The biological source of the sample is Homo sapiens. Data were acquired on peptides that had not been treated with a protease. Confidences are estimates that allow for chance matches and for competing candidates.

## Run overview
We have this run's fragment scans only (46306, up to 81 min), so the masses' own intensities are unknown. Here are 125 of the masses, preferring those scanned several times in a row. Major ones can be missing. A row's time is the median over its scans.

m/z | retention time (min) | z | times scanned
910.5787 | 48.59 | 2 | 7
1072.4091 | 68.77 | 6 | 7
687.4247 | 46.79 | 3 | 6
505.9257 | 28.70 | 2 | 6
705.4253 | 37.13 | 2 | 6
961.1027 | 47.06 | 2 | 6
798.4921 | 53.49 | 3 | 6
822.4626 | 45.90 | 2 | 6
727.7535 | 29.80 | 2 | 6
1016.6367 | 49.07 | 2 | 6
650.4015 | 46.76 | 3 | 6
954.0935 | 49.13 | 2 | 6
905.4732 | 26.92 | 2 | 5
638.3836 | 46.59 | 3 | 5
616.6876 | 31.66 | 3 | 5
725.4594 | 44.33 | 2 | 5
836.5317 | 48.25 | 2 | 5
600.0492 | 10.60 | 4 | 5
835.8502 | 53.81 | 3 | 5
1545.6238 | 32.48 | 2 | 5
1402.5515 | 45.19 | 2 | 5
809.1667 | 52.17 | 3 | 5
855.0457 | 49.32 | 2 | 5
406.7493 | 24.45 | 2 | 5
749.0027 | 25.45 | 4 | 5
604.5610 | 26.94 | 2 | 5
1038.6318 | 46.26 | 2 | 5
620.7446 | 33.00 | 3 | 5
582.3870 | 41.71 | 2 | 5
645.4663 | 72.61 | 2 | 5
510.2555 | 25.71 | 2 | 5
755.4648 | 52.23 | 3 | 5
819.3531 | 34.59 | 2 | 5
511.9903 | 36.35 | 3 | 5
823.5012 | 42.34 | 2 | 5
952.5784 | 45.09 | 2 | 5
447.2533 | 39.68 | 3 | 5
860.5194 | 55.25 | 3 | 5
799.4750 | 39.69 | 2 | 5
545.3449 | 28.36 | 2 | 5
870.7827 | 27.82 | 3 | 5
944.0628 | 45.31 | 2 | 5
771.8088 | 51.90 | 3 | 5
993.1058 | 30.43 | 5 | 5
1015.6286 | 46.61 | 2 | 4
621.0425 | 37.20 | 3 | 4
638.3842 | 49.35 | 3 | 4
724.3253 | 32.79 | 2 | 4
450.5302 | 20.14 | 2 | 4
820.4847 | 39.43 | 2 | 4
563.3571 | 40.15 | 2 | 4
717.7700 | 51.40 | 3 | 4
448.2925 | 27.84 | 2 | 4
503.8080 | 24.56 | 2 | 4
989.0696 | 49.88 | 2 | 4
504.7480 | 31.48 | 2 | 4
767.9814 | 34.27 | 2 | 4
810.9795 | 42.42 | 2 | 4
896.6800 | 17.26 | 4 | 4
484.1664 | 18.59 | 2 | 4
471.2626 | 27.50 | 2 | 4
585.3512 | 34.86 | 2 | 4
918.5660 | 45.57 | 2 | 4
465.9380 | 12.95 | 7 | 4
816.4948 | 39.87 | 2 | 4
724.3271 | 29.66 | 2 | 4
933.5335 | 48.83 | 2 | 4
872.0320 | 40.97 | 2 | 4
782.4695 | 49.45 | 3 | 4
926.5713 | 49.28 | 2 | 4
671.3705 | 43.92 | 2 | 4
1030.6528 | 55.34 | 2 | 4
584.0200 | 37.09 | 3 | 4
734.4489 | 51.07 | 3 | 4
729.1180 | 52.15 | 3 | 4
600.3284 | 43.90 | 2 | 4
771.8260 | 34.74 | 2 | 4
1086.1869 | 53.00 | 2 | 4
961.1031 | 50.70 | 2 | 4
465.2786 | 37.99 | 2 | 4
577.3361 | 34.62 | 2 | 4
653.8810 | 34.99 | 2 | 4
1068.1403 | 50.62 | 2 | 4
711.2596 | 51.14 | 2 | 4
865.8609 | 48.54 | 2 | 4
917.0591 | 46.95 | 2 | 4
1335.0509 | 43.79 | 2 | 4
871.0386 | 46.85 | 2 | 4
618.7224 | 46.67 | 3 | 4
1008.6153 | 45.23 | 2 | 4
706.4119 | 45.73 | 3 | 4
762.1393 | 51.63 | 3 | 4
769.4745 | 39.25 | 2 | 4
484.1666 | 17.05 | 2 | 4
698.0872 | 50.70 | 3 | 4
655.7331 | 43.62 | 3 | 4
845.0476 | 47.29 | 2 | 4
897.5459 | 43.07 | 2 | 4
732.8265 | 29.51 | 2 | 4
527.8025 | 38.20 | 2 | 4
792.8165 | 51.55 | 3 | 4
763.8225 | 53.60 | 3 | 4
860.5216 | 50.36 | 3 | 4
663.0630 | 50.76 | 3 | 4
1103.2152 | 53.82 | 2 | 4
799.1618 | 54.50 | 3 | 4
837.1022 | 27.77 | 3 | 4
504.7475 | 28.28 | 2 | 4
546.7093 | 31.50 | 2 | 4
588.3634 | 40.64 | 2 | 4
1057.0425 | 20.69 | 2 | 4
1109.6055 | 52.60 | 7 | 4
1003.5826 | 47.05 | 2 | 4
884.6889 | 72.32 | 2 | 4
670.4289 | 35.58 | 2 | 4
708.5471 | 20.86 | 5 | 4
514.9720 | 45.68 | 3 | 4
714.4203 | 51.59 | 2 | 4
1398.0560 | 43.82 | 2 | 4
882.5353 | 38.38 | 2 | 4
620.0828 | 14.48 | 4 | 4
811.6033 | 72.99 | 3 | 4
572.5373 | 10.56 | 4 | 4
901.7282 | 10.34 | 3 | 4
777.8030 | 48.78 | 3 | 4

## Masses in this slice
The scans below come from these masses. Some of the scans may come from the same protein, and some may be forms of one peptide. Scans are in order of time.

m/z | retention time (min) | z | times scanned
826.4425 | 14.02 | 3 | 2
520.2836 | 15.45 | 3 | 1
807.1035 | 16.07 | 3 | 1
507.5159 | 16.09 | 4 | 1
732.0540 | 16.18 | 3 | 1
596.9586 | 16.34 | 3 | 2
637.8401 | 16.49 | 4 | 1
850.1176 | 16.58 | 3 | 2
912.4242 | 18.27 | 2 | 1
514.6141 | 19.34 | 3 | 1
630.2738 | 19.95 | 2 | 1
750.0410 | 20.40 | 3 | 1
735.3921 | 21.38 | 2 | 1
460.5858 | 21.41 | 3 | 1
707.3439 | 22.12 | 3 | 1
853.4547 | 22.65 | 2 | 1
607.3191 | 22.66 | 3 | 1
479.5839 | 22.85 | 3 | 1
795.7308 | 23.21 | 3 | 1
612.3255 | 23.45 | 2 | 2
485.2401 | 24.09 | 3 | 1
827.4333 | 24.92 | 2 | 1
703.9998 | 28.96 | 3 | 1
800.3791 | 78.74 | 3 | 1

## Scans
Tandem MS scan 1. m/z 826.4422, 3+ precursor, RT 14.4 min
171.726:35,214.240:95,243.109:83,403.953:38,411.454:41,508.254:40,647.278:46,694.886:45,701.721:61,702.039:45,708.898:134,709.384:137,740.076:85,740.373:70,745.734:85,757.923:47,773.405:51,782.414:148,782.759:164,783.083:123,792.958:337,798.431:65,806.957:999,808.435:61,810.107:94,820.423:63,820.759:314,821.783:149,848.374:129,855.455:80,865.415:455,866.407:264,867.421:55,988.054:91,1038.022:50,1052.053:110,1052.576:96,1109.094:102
Fragment annotation:
  806.957 b13^2
  865.415 y8
  820.759 precursor-NH3^3
  866.407 y8 isotope
  708.898 b11^2
  848.374 y8-NH3
  1052.053 b18^2
  1109.094 b19^2
  988.054 b17^2
  243.109 y2-H2O
  855.455 b14^2
  798.431 b13-NH3^2
  820.423 precursor-H2O^3
  867.421 y8 2nd isotope
  508.254 int(PPAQN)
Possible peptides:
  REKPRVQEKQHPVPPPAQNQN | 0.90
From: Zyxin (ZYX, Q15942)

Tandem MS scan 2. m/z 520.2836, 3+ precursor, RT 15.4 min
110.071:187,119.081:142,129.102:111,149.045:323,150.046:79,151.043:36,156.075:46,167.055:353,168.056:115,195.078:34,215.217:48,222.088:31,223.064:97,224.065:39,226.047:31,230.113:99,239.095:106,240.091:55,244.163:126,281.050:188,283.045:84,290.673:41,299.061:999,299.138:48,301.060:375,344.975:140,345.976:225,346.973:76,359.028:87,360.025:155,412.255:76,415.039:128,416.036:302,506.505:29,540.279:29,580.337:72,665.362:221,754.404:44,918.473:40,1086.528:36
Fragment annotation:
  665.362 y14^2
  244.163 y2
  129.102 y1-H2O
  230.113 b2
  412.255 y4
  580.337 y6
  754.404 y8
  290.673 y6^2
  540.279 b5
Possible peptides:
  TQPRGPPASSPAPAPK | 0.90
From: Zyxin (ZYX, Q15942)

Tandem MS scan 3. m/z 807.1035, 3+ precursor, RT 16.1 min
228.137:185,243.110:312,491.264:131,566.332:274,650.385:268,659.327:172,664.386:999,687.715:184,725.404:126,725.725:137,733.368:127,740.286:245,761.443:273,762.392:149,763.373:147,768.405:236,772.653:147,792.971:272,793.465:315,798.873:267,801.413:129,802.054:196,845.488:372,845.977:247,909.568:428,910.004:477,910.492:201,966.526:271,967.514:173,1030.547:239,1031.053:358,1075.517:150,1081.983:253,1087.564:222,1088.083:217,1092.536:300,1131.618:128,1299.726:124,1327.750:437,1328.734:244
Fragment annotation:
  664.386 b11^2
  1327.750 b11
  845.488 b15^2
  1031.053 b18^2 isotope
  1092.536 y10
  566.332 b9^2
  761.443 b13^2
  966.526 b17^2
  845.977 b15^2 isotope
  1328.734 b11 isotope
  1030.547 b18^2
  1087.564 b19^2
  1088.083 b19^2 isotope
  228.137 y2-H2O
  1075.517 y10-NH3
  491.264 int(KQHP)
  801.413 y7
  1131.618 b9
Possible peptides:
  KPRVQEKQHPVPPPAQNQNQV | 0.90
From: Zyxin (ZYX, Q15942)

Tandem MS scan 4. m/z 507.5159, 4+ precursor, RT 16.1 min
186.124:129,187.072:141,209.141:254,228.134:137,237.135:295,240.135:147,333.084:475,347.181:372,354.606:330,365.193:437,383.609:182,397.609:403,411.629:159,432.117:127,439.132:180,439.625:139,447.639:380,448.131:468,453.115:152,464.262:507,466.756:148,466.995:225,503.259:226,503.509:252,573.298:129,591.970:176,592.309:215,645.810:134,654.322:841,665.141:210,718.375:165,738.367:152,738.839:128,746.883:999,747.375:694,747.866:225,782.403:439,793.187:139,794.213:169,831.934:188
Fragment annotation:
  746.883 y13^2
  654.322 y11^2
  747.375 y13^2 isotope
  464.262 b4
  782.403 y14^2
  365.193 b3
  347.181 b3-H2O
  237.135 b2
  209.141 a2
  503.509 precursor-NH3^4 isotope
  503.259 precursor-NH3^4
  747.866 y13^2 2nd isotope
  592.309 b6
  831.934 y15^2
  718.375 y12^2
  738.367 y13-NH3^2
  228.134 int(VQ)
  645.810 y11-NH3^2
  573.298 b16^3
  186.124 int(GK)
Possible peptides:
  HVQVAGKAERPTARSEQY | 0.90
From: Rho GTPase-activating protein 6 (ARHGAP6, O43182)

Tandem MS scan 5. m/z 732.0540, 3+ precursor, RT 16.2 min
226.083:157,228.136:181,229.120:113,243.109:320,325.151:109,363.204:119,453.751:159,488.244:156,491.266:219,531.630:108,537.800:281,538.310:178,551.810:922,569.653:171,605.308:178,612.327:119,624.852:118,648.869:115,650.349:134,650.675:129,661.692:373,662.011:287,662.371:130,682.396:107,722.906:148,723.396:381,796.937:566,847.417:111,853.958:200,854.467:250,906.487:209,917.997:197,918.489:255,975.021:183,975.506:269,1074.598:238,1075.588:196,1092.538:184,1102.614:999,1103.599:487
Against scan 3, the neutral mass is about 225.15 Da lighter. Recurring here: that scan's y10. Moved by the same mass, divided by the ion's charge: scan 3's b9 to 906.487 (b7 here), b9^2 to 453.751 (b7^2 here), b11 to 1102.614 (b9 here), b11^2 to 551.810 (b9^2 here), b13^2 to 648.869 (b11^2 here).
Fragment annotation:
  1102.614 b9
  551.810 b9^2
  796.937 b14^2
  1103.599 b9 isotope
  243.109 int(QN)
  918.489 b16^2 isotope
  854.467 b15^2 isotope
  491.266 int(KQHP)
  906.487 b7
  853.958 b15^2
  917.997 b16^2
  1092.538 y10
  975.021 b17^2
  228.136 y2-H2O
  605.308 int(PPPAQN)
  453.751 b7^2
  488.244 y4
  363.204 int(PPPA)
  648.869 b11^2
  229.120 y2-NH3
Possible peptides:
  RVQEKQHPVPPPAQNQNQV | 0.90
From: Zyxin (ZYX, Q15942)

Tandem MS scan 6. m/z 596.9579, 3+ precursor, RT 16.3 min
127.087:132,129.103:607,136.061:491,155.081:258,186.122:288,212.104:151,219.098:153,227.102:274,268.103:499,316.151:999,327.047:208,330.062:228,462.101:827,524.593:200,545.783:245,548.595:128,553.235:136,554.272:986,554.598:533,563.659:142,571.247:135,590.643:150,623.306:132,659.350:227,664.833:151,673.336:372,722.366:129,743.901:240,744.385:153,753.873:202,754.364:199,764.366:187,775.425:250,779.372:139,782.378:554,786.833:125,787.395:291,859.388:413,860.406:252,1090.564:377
Fragment annotation:
  316.151 y3
  554.272 y17^3
  782.378 y16^2
  554.598 y17^3 isotope
  1090.564 y10
  673.336 y13-NH3^2
  227.102 y4^2
  545.783 y10^2
  753.873 y15^2
  754.364 y15^2 isotope
  219.098 y2
  212.104 int(PGG)
  553.235 b8-H2O
  571.247 b8
  623.306 y6
Possible peptides:
  GAPGGSGSQPNQKLGHPEA | 0.90
From: Zyxin (ZYX, Q15942)

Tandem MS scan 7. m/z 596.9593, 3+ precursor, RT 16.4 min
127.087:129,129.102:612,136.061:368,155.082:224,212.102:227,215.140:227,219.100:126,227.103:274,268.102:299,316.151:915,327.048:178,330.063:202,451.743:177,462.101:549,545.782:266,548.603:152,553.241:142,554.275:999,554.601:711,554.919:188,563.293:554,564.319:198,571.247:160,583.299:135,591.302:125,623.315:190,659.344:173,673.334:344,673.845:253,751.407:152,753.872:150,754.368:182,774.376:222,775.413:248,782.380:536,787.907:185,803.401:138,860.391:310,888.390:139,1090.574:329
Same precursor as scan 6 and at about the same time. Shared peaks include that scan's y3, y4^2, y6, y10, y10^2, y15^2, y16^2 and y17^3.
Fragment annotation:
  554.275 y17^3
  316.151 y3
  554.601 y17^3 isotope
  782.380 y16^2
  673.334 y13-NH3^2
  1090.574 y10
  227.103 y4^2
  545.782 y10^2
  673.845 y13-NH3^2 isotope
  212.102 int(PGG)
  623.315 y6
  754.368 y15^2 isotope
  571.247 b8
  751.407 y7
  753.872 y15^2
  553.241 b8-H2O
  219.100 y2
Possible peptides:
  GAPGGSGSQPNQKLGHPEA | 0.99
From: Zyxin (ZYX, Q15942)

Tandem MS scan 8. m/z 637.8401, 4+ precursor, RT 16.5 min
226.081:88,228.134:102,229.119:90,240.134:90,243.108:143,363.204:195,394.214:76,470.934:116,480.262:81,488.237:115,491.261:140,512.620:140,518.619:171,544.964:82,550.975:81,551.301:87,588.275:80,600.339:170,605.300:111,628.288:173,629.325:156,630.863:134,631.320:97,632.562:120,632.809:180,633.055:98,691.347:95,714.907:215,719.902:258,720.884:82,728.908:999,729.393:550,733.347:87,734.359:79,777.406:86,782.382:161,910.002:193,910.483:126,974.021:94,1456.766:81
Compared with scan 3, the neutral mass is about 129.04 Da heavier. Moved by the same mass, divided by the ion's charge: scan 3's b9^2 to 630.863 (b10^2 here), b11 to 1456.766 (b12 here), b11^2 to 728.908 (b12^2 here), b15^2 to 910.002 (b16^2 here).
Fragment annotation:
  728.908 b12^2
  719.902 b12-H2O^2
  363.204 int(PPPA)
  910.002 b16^2
  518.619 b13^3
  491.261 int(KQHP)
  630.863 b10^2
  488.237 y4
  605.300 int(PPPAQN)
  228.134 y2-H2O
  974.021 b17^2
  240.134 b2-H2O
  229.119 y2-NH3
  551.301 b14^3 isotope
  777.406 b13^2
  550.975 b14^3
  1456.766 b12
  394.214 int(KQH)
Possible peptides:
  EKPRVQEKQHPVPPPAQNQNQV | 0.90
From: Zyxin (ZYX, Q15942)

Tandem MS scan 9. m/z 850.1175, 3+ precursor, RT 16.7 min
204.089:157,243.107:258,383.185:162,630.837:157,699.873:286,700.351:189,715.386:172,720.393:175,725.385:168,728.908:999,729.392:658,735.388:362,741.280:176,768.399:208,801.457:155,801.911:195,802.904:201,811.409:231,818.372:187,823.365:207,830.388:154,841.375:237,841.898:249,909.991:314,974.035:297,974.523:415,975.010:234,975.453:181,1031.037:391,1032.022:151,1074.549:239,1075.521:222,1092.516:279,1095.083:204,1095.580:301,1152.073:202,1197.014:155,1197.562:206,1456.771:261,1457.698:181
Same neutral mass as scan 8, in a different charge state and at about the same time. The peaks in common include that scan's b12, b12^2, b16^2 and b17^2.
Fragment annotation:
  728.908 b12^2
  974.523 b17^2 isotope
  1031.037 b18^2
  909.991 b16^2
  1095.580 b19^2 isotope
  974.035 b17^2
  1092.516 y10
  1456.771 b12
  975.010 b17^2 2nd isotope
  1075.521 y10-NH3
  768.399 b13-H2O^2
  1095.083 b19^2
  1152.073 b20^2
  720.393 b6-H2O
  630.837 b10^2
Possible peptides:
  EKPRVQEKQHPVPPPAQNQNQV | 0.90
From: Zyxin (ZYX, Q15942)

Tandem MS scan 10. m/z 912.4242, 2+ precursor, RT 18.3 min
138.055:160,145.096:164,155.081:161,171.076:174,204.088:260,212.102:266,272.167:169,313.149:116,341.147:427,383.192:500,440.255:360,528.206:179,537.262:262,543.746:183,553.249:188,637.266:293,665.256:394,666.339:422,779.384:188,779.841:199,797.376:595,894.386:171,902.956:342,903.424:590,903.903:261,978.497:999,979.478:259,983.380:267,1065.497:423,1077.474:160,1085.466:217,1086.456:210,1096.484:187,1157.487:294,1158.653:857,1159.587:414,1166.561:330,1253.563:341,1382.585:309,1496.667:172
Fragment annotation:
  978.497 y9
  797.376 y15^2
  903.424 precursor-H2O^2
  1065.497 y10
  666.339 y6
  440.255 y4
  1253.563 y12
  1166.561 y11
  1382.585 y13
  903.903 precursor-NH3^2
  1496.667 y14
  272.167 y2
  313.149 int(TPN)
Possible peptides:
  ETPNESTSPNTPEPAPR | 0.99
From: Rho GTPase-activating protein 6 (ARHGAP6, O43182)

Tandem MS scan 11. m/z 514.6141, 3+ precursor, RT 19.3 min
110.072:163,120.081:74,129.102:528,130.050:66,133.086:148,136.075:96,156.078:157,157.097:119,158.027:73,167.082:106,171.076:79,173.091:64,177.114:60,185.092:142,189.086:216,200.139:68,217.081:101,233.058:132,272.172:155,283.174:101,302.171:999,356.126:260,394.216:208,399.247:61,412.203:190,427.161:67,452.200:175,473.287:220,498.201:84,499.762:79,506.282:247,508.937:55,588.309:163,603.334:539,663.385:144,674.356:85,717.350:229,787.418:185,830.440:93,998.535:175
Fragment annotation:
  717.350 y6
  473.287 y4
  189.086 a2
  998.535 y9
  588.309 y5
  663.385 y12^2
  217.081 b2
  830.440 y7
  499.762 y9^2
  173.091 b3^2
  508.937 precursor-NH3^3
Possible peptides:
  SEKAKPALEDLRQG | 0.99
From: Apolipoprotein A-I (APOA1, P02647)

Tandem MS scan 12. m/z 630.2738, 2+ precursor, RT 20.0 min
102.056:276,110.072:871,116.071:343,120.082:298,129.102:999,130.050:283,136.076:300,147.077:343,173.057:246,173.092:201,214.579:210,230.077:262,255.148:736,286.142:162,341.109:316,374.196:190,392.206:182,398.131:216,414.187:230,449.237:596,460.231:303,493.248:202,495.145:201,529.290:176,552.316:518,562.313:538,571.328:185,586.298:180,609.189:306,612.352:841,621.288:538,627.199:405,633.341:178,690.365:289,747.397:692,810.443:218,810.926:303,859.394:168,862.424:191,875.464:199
Fragment annotation:
  110.072 imm H
  255.148 y2
  747.397 y8
  449.237 y4
  562.313 y5
  621.288 precursor-H2O^2
  627.199 b8
  341.109 b4
  609.189 b8-H2O
  460.231 y10^2
  690.365 y7
  230.077 int(GGD)
  173.057 int(GD)
  398.131 b5
  495.145 b6-H2O
  862.424 y9
  374.196 y8^2
  392.206 y3
  633.341 y6
Possible peptides:
  (-17.03)-QGGDGDGGALGHHV | 0.99
From: Septin-2 (SEPTIN2, Q15019)

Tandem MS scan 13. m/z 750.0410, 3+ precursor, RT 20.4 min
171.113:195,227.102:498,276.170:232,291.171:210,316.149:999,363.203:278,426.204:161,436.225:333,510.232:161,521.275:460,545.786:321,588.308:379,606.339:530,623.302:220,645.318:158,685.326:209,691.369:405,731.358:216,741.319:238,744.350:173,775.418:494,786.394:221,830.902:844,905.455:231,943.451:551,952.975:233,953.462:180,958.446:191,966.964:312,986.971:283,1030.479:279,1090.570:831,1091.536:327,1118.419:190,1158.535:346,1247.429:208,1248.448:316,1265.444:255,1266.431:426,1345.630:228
Compared with scan 7, this peptide measures about 459.25 Da heavier. Recurring here: that scan's y3, y4^2, y6, y10 and y10^2. Moved by the same mass: that scan's b8 to 1030.479 (b12 here).
Fragment annotation:
  316.149 y3
  830.902 y17^2
  1090.570 y10
  943.451 b11
  227.102 y4^2
  588.308 b6
  1158.535 b13
  545.786 y10^2
  966.964 b20^2
  986.971 y21^2
  1030.479 b12
  363.203 b3
  276.170 b2
  1345.630 y13-NH3
  623.302 y6
  685.326 b15^2
  171.113 int(LG)
  958.446 b20-NH3^2
  744.350 precursor-NH3^3
  510.232 y5
Possible peptides:
  KFSPGAPGGSGSQPNQKLGHPEA | 0.99
From: Zyxin (ZYX, Q15942)

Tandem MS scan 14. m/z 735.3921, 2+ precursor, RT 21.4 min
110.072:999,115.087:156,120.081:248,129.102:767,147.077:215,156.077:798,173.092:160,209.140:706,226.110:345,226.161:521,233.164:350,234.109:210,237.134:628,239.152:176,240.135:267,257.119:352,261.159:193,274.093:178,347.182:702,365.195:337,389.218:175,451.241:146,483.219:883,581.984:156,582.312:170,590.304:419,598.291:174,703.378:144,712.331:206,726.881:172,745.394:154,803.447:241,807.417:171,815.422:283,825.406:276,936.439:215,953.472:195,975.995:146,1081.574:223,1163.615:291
Fragment annotation:
  110.072 imm H
  483.219 y4
  156.077 y1
  257.119 y2
  233.164 a2
  825.406 y7
  120.081 imm F
  1081.574 y9
  936.439 y8-NH3
  712.331 y6
  953.472 y8
  261.159 b2
  389.218 b3
  726.881 precursor-NH3^2
  807.417 y7-H2O
Possible peptides:
  FLQKQLTQPETH | 0.99
From: Drebrin-like protein (DBNL, Q9UJU6)

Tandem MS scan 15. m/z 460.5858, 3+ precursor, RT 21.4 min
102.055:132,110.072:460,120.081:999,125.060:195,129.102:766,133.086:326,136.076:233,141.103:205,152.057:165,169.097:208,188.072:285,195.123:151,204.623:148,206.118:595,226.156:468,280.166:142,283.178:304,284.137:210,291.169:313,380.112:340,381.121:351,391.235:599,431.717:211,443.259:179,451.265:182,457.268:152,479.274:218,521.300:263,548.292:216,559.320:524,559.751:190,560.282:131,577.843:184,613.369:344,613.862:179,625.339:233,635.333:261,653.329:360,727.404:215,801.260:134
Fragment annotation:
  120.081 imm F
  391.235 y3
  559.320 y5
  653.329 b7
  635.333 b7-H2O
  625.339 a7
  479.274 b5
  548.292 b6-H2O
  727.404 y7
  204.623 b4^2
  280.166 y5^2
Possible peptides:
  RGPPASSPAPAPKF | 0.90
From: Zyxin (ZYX, Q15942)

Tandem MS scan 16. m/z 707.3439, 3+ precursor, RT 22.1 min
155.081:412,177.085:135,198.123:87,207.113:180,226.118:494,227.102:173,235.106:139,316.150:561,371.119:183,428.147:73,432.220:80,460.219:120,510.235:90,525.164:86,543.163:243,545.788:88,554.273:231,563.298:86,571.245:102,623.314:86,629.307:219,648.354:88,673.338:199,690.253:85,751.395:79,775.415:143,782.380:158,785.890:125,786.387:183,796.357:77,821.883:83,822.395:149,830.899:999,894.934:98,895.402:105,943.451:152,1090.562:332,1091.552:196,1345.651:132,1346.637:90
Compared with scan 13, the neutral mass is about 128.09 Da lighter. The peaks in common include that scan's y3, y4^2, y5, y6, y10, y10^2 and y17^2. Moved by the same mass: scan 13's b3 to 235.106 (b2 here), b6 to 460.219 (b5 here).
Fragment annotation:
  830.899 y17^2
  316.150 y3
  226.118 int(QP)
  155.081 int(PG)
  1090.562 y10
  629.307 y20^3
  673.338 y13-NH3^2
  1091.552 y10 isotope
  207.113 a2
  227.102 y4^2
  782.380 y16^2
  943.451 y20^2
  822.395 y17-NH3^2
  235.106 b2
  1345.651 y13-NH3
  460.219 b5
  894.934 y19^2
  1346.637 y13-NH3 isotope
  510.235 y5
  545.788 y10^2
  198.123 int(QP-CO)
  623.314 y6
  821.883 y17-H2O^2
  432.220 a5
  751.395 y7
Possible peptides:
  FSPGAPGGSGSQPNQKLGHPEA | 0.90
From: Zyxin (ZYX, Q15942)

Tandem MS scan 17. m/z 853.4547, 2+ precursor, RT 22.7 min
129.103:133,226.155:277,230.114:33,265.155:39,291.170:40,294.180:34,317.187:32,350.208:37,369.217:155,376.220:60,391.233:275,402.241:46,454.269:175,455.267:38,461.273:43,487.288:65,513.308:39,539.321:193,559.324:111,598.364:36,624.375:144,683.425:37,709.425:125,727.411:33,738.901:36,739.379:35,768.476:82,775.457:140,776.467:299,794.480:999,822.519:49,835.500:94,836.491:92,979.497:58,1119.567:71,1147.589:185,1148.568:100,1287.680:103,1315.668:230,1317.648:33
Relative to scan 2, this peptide measures about 147.07 Da heavier. Recurring here: scan 2's b2. Shifted by that mass, divided by the ion's charge: scan 2's y2 to 391.233 (y3 here), y4 to 559.324 (y5 here), y6 to 727.411 (y7 here), y14^2 to 738.901 (y15^2 here).
Fragment annotation:
  391.233 y3
  1315.668 b14
  1147.589 b12
  559.324 y5
  1287.680 a14
  979.497 b10
  738.901 y15^2
  294.180 y2
  230.114 b2
  727.411 y7
Possible peptides:
  TQPRGPPASSPAPAPKF | 0.90
From: Zyxin (ZYX, Q15942)

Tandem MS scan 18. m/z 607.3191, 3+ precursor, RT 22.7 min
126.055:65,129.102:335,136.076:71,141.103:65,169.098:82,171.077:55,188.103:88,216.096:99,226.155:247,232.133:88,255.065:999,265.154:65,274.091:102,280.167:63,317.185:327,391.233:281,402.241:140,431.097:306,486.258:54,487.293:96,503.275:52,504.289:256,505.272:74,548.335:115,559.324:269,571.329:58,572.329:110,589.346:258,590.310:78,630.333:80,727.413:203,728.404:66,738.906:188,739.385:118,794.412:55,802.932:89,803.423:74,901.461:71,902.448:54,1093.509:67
Against scan 17, the neutral mass is about 114.04 Da heavier. Shared peaks include scan 17's y3, y5, y7 and y15^2.
Fragment annotation:
  391.233 y3
  559.324 y5
  727.413 y7
  738.906 y15^2
  216.096 b2
  802.932 y16^2
  188.103 a2
  803.423 y16^2 isotope
  901.461 y9
  1093.509 b11
  728.404 y7 isotope
  280.167 y5^2
  794.412 y16-NH3^2
  902.448 b9-NH3
Possible peptides:
  NTQPRGPPASSPAPAPKF | 0.90
From: Zyxin (ZYX, Q15942)

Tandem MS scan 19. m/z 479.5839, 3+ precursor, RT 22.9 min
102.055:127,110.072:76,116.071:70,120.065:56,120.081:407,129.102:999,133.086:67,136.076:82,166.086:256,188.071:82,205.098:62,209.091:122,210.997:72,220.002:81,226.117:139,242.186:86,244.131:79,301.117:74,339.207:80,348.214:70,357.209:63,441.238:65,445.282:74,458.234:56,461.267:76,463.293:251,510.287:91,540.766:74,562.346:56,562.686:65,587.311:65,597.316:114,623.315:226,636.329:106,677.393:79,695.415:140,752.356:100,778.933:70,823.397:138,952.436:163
Fragment annotation:
  120.081 imm F
  166.086 y1
  623.315 y5
  952.436 y8
  226.117 b2-H2O
  823.397 y7
  102.055 imm E
  597.316 y10^2
  636.329 b11^2
  752.356 y6
  339.207 b3-H2O
  244.131 b2
  540.766 y9^2
  441.238 y11^3
  357.209 b3
  458.234 b8^2
Possible peptides:
  DKLKEAETRAEF | 0.99
From: Tropomyosin alpha-4 chain (TPM4, P67936) (or a close relative)

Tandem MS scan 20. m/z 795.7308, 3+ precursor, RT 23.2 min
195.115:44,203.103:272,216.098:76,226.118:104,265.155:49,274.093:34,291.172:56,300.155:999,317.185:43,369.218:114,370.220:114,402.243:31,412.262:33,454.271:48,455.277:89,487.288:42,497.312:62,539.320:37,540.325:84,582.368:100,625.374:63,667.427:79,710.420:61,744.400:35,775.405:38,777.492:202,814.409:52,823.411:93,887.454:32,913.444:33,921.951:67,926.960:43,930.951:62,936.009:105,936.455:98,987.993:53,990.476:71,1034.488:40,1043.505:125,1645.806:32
Fragment annotation:
  300.155 y3
  203.103 y2
  1043.505 b21^2
  226.118 int(QP)
  216.098 b2
  990.476 b9
  921.951 b19-H2O^2
  930.951 b19^2
  195.115 int(PP)
  1034.488 b21-H2O^2
  744.400 b14^2
  887.454 b18^2
Possible peptides:
  SQPNQKLGHPEALSAGTGSPQPPS | 0.90
From: Zyxin (ZYX, Q15942)

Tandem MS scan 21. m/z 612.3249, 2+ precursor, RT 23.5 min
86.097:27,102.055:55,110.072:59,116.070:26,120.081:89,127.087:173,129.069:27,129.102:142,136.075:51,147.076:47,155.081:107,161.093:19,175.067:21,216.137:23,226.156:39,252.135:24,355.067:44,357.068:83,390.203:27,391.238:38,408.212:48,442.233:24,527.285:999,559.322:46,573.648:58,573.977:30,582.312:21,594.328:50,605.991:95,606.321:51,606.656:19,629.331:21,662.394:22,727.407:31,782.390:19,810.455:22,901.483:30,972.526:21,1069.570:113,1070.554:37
Compared with scan 15, the neutral mass is about 156.10 Da lighter. The peaks in common include scan 15's y3, y5 and y7.
Fragment annotation:
  127.087 a2
  1069.570 y11
  155.081 b2
  120.081 imm F
  559.322 y5
  391.238 y3
  727.407 y7
  901.483 y9
  442.233 y9-H2O^2
  252.135 b3
  972.526 y10
Possible peptides:
  GPPASSPAPAPKF | 0.99
From: Zyxin (ZYX, Q15942)

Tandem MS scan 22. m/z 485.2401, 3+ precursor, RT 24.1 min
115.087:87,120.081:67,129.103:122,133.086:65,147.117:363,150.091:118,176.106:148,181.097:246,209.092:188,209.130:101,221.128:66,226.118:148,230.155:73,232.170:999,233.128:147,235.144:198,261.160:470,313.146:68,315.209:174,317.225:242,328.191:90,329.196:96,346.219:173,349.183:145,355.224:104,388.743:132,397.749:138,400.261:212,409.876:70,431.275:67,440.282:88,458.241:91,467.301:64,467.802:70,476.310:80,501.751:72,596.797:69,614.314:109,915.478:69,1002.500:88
Fragment annotation:
  209.092 b2-H2O
  614.314 y10^2
  458.241 y7^2
  1002.500 y8
  501.751 y8^2
  409.876 y10^3
  596.797 b10^2
  915.478 y7
Possible peptides:
  EPPQSPWDRVKD | 0.90
From: Apolipoprotein A-I (APOA1, P02647)

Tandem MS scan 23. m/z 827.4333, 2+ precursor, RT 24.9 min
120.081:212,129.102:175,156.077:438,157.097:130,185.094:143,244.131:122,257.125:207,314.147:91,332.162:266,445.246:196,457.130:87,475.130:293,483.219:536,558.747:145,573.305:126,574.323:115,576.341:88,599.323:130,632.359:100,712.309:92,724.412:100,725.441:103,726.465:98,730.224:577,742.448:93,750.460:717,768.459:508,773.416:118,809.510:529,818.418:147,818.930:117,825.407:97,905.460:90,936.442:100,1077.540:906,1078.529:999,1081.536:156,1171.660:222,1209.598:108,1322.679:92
Against scan 14, this peptide measures about 184.08 Da heavier. The peaks in common include that scan's y1, y2, y4 and y7. Shifted by that mass: scan 14's b2 to 445.246 (b4 here), b3 to 573.305 (b5 here).
Fragment annotation:
  483.219 y4
  156.077 y1
  332.162 b3
  1171.660 b10
  120.081 imm F
  257.125 y2
  445.246 b4
  1081.536 y9
  818.418 precursor-H2O^2
  185.094 b2
  157.097 a2
  573.305 b5
  818.930 precursor-NH3^2
  1209.598 y10
  936.442 y8-NH3
  825.407 y7
  1322.679 y11
  712.309 y6
  314.147 b3-H2O
Possible peptides:
  SPFLQKQLTQPETH | 0.99
From: Drebrin-like protein (DBNL, Q9UJU6)

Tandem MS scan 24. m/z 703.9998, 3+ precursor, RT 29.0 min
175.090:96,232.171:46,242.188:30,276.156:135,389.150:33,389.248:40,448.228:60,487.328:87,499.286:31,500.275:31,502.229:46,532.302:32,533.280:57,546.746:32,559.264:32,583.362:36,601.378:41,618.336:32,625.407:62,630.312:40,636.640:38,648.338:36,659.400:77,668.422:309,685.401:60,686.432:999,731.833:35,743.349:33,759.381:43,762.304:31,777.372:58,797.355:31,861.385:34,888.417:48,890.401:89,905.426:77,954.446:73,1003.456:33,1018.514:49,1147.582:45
Fragment annotation:
  276.156 y2
  175.090 a2
  890.401 y14^2
  905.426 y7
  954.446 y15^2
  777.372 y6
  1018.514 y8
  888.417 y7-NH3
  502.229 int(MEIQ)
  1147.582 y9
  759.381 y6-H2O
  389.248 y3
  630.312 y5-H2O
  636.640 y15^3
  648.338 y5
  731.833 b12^2
  861.385 b14^2
  389.150 int(QEM)
  546.746 b9^2
  499.286 y4-H2O
  797.355 b13^2
  500.275 y4-NH3
Possible peptides:
  AMKDEEKMEIQEMQLKE | 0.99
From: Tropomyosin alpha-4 chain (TPM4, P67936) (or a close relative)

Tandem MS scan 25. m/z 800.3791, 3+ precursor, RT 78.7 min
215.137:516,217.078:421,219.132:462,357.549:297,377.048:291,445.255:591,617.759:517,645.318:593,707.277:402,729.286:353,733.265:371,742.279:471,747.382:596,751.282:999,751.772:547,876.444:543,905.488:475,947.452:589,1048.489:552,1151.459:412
Fragment annotation:
  747.382 y8
  947.452 y10
  1048.489 y11
  876.444 y9
  617.759 b11-H2O^2
  215.137 int(TL)
  219.132 y2
  217.078 b2
  1151.459 b10
Possible peptides:
  SEETKENEGFTVTAEGKGQGTLS | 0.90
From: Complement C3 (C3, P01024)

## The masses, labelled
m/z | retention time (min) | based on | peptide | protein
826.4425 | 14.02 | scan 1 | REKPRVQEKQHPVPPPAQNQN | ZYX
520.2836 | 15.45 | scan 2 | TQPRGPPASSPAPAPK | ZYX
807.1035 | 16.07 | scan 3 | KPRVQEKQHPVPPPAQNQNQV | ZYX
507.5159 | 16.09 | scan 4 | HVQVAGKAERPTARSEQY | ARHGAP6
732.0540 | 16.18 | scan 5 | RVQEKQHPVPPPAQNQNQV | ZYX
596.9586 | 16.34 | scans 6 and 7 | GAPGGSGSQPNQKLGHPEA | ZYX
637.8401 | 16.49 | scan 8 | EKPRVQEKQHPVPPPAQNQNQV | ZYX
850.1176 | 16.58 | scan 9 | EKPRVQEKQHPVPPPAQNQNQV | ZYX
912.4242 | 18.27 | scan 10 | ETPNESTSPNTPEPAPR | ARHGAP6
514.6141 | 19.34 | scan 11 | SEKAKPALEDLRQG | APOA1
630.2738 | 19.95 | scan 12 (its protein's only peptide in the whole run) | (-17.03)-QGGDGDGGALGHHV | SEPTIN2 (rests on one peptide)
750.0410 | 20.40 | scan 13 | KFSPGAPGGSGSQPNQKLGHPEA | ZYX
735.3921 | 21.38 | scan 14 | FLQKQLTQPETH | DBNL
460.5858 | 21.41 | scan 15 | RGPPASSPAPAPKF | ZYX
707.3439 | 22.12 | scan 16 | FSPGAPGGSGSQPNQKLGHPEA | ZYX
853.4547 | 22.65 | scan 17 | TQPRGPPASSPAPAPKF | ZYX
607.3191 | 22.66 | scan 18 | NTQPRGPPASSPAPAPKF | ZYX
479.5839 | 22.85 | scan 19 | DKLKEAETRAEF | TPM4 (or a close relative)
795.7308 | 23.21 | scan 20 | SQPNQKLGHPEALSAGTGSPQPPS | ZYX
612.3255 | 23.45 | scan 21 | GPPASSPAPAPKF | ZYX
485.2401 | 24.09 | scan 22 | EPPQSPWDRVKD | APOA1
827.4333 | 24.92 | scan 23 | SPFLQKQLTQPETH | DBNL
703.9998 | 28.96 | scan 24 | AMKDEEKMEIQEMQLKE | TPM4 (or a close relative)
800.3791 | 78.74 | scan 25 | SEETKENEGFTVTAEGKGQGTLS | C3

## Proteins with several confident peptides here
- Scans 1, 2, 3, 5, 6, 7, 8, 9, 13, 15, 16, 17, 18, 20 and 21: 13 peptides of Zyxin (ZYX, Q15942). These scans cover residues 249-266, 279-313 and 320-342 of its 572 residues.
- Scans 4 and 10: 2 peptides of Rho GTPase-activating protein 6 (ARHGAP6, O43182). These scans cover residues 339-355 and 823-840 of its 974 residues.
- Scans 11 and 22: 2 peptides of Apolipoprotein A-I (APOA1, P02647). These scans cover residues 26-37 and 228-241 of its 267 residues.
- Scans 14 and 23: 2 peptides of Drebrin-like protein (DBNL, Q9UJU6). These scans cover residues 283-296 of its 430 residues.
- Scans 19 and 24: 2 peptides of Tropomyosin alpha-4 chain (TPM4, P67936). These scans cover residues 98-114 and 194-205 of its 248 residues. Each could also come from a close relative.